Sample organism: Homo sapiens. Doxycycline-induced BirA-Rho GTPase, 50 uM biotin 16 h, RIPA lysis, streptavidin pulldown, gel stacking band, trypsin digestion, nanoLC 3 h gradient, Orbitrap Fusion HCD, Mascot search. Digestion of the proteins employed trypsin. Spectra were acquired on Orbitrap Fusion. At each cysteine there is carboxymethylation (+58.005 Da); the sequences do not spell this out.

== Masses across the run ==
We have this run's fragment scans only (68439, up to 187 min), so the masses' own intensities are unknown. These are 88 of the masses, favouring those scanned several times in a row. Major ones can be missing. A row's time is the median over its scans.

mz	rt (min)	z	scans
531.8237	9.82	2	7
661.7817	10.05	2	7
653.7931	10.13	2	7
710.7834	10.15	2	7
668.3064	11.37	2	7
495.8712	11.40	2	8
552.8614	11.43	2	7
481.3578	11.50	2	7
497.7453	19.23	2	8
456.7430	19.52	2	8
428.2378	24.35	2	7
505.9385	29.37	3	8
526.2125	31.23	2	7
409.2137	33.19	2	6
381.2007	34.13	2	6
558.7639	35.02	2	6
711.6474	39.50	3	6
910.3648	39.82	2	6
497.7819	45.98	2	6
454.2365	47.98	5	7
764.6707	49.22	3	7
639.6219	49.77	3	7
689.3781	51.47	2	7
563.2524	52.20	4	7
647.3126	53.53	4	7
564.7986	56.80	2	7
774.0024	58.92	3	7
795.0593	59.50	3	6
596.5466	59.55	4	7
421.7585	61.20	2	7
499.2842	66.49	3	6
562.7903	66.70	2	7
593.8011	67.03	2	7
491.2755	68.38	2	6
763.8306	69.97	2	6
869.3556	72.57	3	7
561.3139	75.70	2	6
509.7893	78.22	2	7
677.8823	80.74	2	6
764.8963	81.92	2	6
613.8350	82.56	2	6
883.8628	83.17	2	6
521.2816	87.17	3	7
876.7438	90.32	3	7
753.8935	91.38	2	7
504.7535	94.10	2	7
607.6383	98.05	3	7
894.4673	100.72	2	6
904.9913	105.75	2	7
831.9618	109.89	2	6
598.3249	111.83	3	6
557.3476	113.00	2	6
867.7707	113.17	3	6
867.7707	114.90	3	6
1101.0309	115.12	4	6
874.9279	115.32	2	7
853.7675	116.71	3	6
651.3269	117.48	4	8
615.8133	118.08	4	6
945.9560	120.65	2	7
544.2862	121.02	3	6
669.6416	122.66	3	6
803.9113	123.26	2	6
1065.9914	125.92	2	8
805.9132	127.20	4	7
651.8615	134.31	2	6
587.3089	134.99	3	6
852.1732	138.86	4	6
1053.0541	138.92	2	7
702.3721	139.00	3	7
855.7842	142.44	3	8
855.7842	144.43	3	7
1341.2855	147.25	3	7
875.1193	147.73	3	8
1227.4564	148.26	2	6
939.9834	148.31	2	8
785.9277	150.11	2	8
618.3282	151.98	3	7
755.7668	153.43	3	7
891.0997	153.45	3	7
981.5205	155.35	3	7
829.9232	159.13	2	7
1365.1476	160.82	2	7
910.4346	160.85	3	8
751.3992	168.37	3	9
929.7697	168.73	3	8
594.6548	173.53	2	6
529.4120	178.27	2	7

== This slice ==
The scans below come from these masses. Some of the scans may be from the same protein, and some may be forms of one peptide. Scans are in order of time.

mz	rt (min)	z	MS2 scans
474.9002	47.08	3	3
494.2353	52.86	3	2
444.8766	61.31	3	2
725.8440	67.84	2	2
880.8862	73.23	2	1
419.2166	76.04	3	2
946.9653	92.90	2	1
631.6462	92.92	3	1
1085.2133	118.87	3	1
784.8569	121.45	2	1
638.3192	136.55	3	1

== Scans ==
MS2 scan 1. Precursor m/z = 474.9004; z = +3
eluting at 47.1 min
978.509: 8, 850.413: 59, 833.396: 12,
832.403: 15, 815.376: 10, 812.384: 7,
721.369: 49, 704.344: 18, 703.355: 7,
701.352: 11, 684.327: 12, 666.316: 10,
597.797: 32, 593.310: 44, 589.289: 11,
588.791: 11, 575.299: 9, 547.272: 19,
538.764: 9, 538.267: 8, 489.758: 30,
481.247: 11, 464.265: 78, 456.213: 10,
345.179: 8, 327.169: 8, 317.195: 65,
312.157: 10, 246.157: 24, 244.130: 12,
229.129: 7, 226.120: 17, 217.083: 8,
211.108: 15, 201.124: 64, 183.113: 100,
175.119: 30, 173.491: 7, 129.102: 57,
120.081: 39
Matched peaks: y1 +R (175.119), y2 +A (246.157), y3 +A (317.195), y4 +F (464.265), y5 +E (593.310), y6 +Q (721.369), y7 +E (850.413), y8 +K (978.509), y8 2+ (489.758), y9 2+ +D (547.272), y10 2+ +T (597.797), y2-NH3 (229.129), y5-H2O (575.299), y6-H2O (703.355), y6-NH3 (704.344), y7-H2O (832.403), y8-NH3 2+ (481.247), y9-H2O 2+ (538.267), y9-NH3 2+ (538.764), y10-H2O 2+ (588.791), y10-NH3 2+ (589.289), b2-H2O (211.108), b3-H2O (312.157), b6-H2O (684.327), b7-H2O (812.384), a2 (201.124), int TD (217.083), int DK (244.130), int TDK-H2O (327.169), int TDK (345.179), imm. F (120.081)
Best match: EVTDKEQEFAAR - very strong, 99%

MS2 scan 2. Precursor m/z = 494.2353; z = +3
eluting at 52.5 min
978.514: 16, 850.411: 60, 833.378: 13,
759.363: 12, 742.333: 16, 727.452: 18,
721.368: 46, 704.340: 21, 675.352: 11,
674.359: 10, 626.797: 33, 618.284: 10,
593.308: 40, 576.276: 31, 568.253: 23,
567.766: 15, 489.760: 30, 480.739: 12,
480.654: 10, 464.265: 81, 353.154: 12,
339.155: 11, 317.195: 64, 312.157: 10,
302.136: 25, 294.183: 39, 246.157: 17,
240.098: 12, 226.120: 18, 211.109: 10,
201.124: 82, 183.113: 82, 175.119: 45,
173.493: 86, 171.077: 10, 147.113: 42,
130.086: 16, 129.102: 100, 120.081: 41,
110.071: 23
Matched peaks: none made
Best match: unidentified

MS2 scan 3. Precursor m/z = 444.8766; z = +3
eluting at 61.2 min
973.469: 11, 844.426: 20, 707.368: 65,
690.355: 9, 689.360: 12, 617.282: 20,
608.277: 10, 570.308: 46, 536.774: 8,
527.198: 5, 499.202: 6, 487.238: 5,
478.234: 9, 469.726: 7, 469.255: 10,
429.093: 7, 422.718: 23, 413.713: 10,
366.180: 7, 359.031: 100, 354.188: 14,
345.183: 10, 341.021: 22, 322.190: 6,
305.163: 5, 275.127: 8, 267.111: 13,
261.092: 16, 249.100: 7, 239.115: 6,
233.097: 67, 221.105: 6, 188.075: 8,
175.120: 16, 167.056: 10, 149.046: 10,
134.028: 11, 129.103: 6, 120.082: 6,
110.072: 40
Matched peaks: y1 +R (175.120), y2 +F (322.190), y3 +F (469.255), y4 +T (570.308), y5 +H (707.368), y5 2+ (354.188), y6 +H (844.426), y6 2+ (422.718), y7 +E (973.469), y7 2+ (487.238), y8 2+ +V (536.774), y9 2+ +C (617.282), b2 +VC (261.092), y2-NH3 (305.163), y5-H2O (689.360), y5-H2O 2+ (345.183), y6-H2O 2+ (413.713), y7-H2O 2+ (478.234), y9-H2O 2+ (608.277), a2 (233.097), int HT-H2O (221.105), int HT (239.115), int EH-H2O (249.100), int EH (267.111), int HH (275.127), int VEH (366.180), int CVEH (527.198), imm. H (110.072), imm. F (120.082)
Best match: VCVEHHTFFR - very strong, 99%

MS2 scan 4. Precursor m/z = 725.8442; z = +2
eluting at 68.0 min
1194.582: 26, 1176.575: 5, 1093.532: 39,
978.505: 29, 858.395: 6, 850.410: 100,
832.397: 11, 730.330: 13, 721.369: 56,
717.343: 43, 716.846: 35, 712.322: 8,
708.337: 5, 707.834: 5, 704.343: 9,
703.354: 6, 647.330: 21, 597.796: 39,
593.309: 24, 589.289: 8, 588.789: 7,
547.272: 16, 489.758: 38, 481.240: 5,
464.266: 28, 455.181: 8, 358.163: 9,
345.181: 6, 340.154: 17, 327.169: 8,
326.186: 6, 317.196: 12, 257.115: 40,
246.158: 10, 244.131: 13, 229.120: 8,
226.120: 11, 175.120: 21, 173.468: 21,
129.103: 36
Relative to scan 1, the neutral mass is about 27.99 Da heavier. Recurring here: scan 1's y4, y5, y6, y7, y8, y8 2+, y9 2+ and y10 2+.
Matched peaks: y1 +R (175.120), y2 +A (246.158), y3 +A (317.196), y4 +F (464.266), y5 +E (593.309), y6 +Q (721.369), y7 +E (850.410), y8 +K (978.505), y8 2+ (489.758), y9 +D (1093.532), y9 2+ (547.272), y10 +T (1194.582), y10 2+ (597.796), y11 2+ +V (647.330), b2 +[Formyl]-EV (257.115), b3 +T (358.163), b6 +DKE (730.330), b7 +Q (858.395), y6-H2O (703.354), y6-NH3 (704.343), y7-H2O (832.397), y8-NH3 2+ (481.240), y10-H2O (1176.575), y10-H2O 2+ (588.789), y10-NH3 2+ (589.289), b3-H2O (340.154), b4-H2O (455.181), b6-H2O (712.322), a2 (229.120), prec-H2O 2+ (716.846), prec-NH3 2+ (717.343), int DK (244.131), int TDK-H2O (327.169), int TDK (345.181)
Best match: [Formyl]-EVTDKEQEFAAR - strong, 90%

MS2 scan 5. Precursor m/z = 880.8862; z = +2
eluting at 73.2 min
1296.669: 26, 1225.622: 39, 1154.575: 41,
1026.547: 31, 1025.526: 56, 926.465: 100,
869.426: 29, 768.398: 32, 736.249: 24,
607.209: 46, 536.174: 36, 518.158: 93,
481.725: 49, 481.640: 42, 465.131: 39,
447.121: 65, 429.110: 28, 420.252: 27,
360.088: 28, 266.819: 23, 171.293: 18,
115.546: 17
Matched peaks: y4 (420.252), y7 +GQY (768.398), y8 +T (869.426), y9 +G (926.465), y10 +V (1025.526), y11 +E (1154.575), y12 +A (1225.622), y13 +A (1296.669), b4 (465.131), b5 +A (536.174), b6 +A (607.209), b7 +E (736.249), b3-H2O (360.088), b4-H2O (447.121), b5-H2O (518.158)
Best match: [Formyl]-DSM[Oxidation]SAAEVGTGQYATTK - strong, 85%

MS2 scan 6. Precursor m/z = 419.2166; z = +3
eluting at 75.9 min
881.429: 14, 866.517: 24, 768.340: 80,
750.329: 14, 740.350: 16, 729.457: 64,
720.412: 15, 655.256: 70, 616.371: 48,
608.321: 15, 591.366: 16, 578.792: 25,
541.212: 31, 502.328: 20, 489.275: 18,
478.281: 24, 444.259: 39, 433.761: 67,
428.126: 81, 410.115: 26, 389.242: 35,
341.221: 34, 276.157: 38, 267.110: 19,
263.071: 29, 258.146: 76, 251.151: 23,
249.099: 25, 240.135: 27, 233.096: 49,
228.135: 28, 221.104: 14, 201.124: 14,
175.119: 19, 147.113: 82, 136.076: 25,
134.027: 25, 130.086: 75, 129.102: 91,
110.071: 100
Matched peaks: y1 +K (147.113), y2 +E (276.157), y3 +L (389.242), y4 +L (502.328), y5 +N (616.371), y6 +L (729.457), y7 +H (866.517), y7 2+ (433.761), y9 2+ +CE (578.792), y1-H2O (129.102), y1-NH3 (130.086), y2-H2O (258.146), y8-H2O 2+ (489.275), a2 (233.096), int LN (228.135), int EH-H2O (249.099), int HL (251.151), int EH (267.110), int LNL (341.221), int CEH-H2O (410.115), int CEH (428.126), int HLNL (478.281), int CEHL (541.212), imm. H (110.071)
Best match: VCEHLNLLEK - very strong, 99%

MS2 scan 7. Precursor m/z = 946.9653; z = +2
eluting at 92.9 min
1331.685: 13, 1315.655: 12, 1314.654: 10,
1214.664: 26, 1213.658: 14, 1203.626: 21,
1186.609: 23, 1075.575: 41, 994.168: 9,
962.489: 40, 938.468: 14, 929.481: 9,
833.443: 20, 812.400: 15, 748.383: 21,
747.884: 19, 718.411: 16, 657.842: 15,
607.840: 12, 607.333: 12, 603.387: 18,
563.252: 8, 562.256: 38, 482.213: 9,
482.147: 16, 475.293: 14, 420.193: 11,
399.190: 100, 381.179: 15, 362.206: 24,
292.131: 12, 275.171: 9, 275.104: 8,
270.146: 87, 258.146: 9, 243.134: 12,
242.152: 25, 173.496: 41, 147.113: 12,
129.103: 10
Matched peaks: y1 +K (147.113), y2 +Q (275.171), y3 +S (362.206), y4 +L (475.293), y5 +K (603.387), y6 +D (718.411), y7 +D (833.443), y8 +E (962.489), y9 +L (1075.575), y10 +Q (1203.626), y11 +Q (1331.685), y12 2+ +Y (747.884), y13 2+ +E (812.400), b2 +[Formyl]-QL (270.146), b3 +E (399.190), b4 +Y (562.256), y1-H2O (129.103), y2-NH3 (258.146), y10-NH3 (1186.609), y11-NH3 (1314.654), y11-NH3 2+ (657.842), b3-H2O (381.179), a2 (242.152), prec-NH3 2+ (938.468), int LE (243.134), int YQ (292.131), int YQQ (420.193), y12 2+ 13C (748.383), y11-NH3 13C (1315.655)
Best match: [Formyl]-QLEYQQLEDDKLSQK - strong, 90%

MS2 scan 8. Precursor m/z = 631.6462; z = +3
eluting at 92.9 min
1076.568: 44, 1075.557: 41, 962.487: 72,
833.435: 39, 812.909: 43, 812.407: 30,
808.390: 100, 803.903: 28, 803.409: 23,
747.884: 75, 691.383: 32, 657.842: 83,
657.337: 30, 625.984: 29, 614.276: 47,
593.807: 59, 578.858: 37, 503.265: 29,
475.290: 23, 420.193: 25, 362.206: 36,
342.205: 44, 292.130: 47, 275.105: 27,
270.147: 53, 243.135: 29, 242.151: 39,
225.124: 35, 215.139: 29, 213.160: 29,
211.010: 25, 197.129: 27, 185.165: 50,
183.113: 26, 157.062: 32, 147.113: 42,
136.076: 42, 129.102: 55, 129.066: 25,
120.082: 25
The same neutral mass as scan 7, in a different charge state and at about the same time. The peaks in common include scan 7's y1, y3, y4, y7, y8, y9, y12 2+ and y13 2+.
Matched peaks: y1 +K (147.113), y3 +SQ (362.206), y4 +L (475.290), y7 +DDK (833.435), y8 +E (962.487), y9 +L (1075.557), y12 2+ +YQQ (747.884), y13 2+ +E (812.407), b1 +[Formyl]-Q (157.062), b2 +L (270.147), y1-H2O (129.102), y10-NH3 2+ (593.807), y11-H2O 2+ (657.337), y11-NH3 2+ (657.842), y13-H2O 2+ (803.409), y13-NH3 2+ (803.903), a1 (129.066), a2 (242.151), prec-NH3 3+ (625.984), int LE-CO (215.139), int LE-H2O (225.124), int LE (243.135), int YQ (292.130), int YQQ (420.193), imm. Y (136.076), y13 2+ 13C (812.909), y9 13C (1076.568)
Best match: [Formyl]-QLEYQQLEDDKLSQK - strong, 90%

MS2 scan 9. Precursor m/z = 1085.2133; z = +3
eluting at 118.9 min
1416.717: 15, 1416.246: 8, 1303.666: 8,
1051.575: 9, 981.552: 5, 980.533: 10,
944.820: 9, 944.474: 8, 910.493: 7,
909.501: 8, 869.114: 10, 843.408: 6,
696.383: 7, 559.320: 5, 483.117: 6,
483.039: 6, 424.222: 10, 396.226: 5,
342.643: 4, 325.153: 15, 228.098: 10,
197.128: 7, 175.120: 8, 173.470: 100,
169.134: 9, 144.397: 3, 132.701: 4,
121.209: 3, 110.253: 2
Matched peaks: y1 +R (175.120), y5 (559.320), y6 +H (696.383), y9 +AAA (909.501), y10 +A (980.533), y11 +A (1051.575), b3 +[Formyl]-AGA (228.098), b4 +P (325.153), b5 +V (424.222), b16 2+ (843.408), a5 (396.226)
Best match: [Formyl]-AGAPVPEPPKEEQQQALEQFAAAAAHSTPVR - weak, 40%

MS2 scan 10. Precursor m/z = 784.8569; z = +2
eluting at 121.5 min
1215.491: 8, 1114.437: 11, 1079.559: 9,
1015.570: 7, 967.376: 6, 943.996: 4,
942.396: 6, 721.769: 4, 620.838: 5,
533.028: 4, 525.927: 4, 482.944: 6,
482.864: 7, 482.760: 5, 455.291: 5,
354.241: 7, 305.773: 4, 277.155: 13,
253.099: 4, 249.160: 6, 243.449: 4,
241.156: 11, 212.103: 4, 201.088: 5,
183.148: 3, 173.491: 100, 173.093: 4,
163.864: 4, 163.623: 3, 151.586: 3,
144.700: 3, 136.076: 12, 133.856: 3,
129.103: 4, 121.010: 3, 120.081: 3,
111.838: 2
Matched peaks: y8 (942.396), y10 +GD (1114.437), y11 +T (1215.491), b2 +[Formyl]-IV (241.156), b3 +I (354.241), b4 +T (455.291)
Best match: [Formyl]-IVITGDADIDHDQE - weak, 40%

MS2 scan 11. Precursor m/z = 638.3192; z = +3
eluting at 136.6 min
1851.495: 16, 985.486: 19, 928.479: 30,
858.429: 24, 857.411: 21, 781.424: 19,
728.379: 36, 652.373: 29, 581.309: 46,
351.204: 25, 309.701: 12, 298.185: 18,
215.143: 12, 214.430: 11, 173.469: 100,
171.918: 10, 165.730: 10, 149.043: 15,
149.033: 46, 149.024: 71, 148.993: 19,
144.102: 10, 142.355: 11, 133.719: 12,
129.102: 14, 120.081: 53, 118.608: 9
Matched peaks: y3 +GFK (351.204), y6 +STI (652.373), y7 +E (781.424), y8 +F (928.479), b2 +[Formyl]-IR (298.185), b5 +PGE (581.309), b6 +F (728.379), b7 +E (857.411), b8 +Q (985.486), y1-H2O (129.102), int TI (215.143), imm. F (120.081)
Best match: [Formyl]-IRPGEFEQFESTIGFK - strong, 85%

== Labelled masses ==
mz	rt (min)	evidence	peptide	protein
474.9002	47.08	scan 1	EVTDKEQEFAAR	EPB41L3
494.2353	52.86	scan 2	unknown	-
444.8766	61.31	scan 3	VCVEHHTFFR	EPB41L3 (or a close relative)
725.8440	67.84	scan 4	[Formyl]-EVTDKEQEFAAR	EPB41L3
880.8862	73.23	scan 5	[Formyl]-DSM[Oxidation]SAAEVGTGQYATTK	a variant or close relative of EPB41L3
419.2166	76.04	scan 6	VCEHLNLLEK	EPB41L3 (or a close relative)
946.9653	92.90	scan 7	[Formyl]-QLEYQQLEDDKLSQK	EPB41L3
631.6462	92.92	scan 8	[Formyl]-QLEYQQLEDDKLSQK	EPB41L3
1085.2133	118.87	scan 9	[Formyl]-AGAPVPEPPKEEQQQALEQFAAAAAHSTPVR (only a guess)	EPB41L3, if the peptide is right
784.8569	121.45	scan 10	[Formyl]-IVITGDADIDHDQE (only a guess)	a variant or close relative of EPB41L3, if the peptide is right
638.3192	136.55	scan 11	[Formyl]-IRPGEFEQFESTIGFK	EPB41L3

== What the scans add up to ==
- Scans 1, 3, 4, 5, 6, 7, 8 and 11: 6 peptides of Band 4.1-like protein 3 (EPB41L3, Q9Y2J2) or of its close relatives. Scans 9 and 10 may belong here too.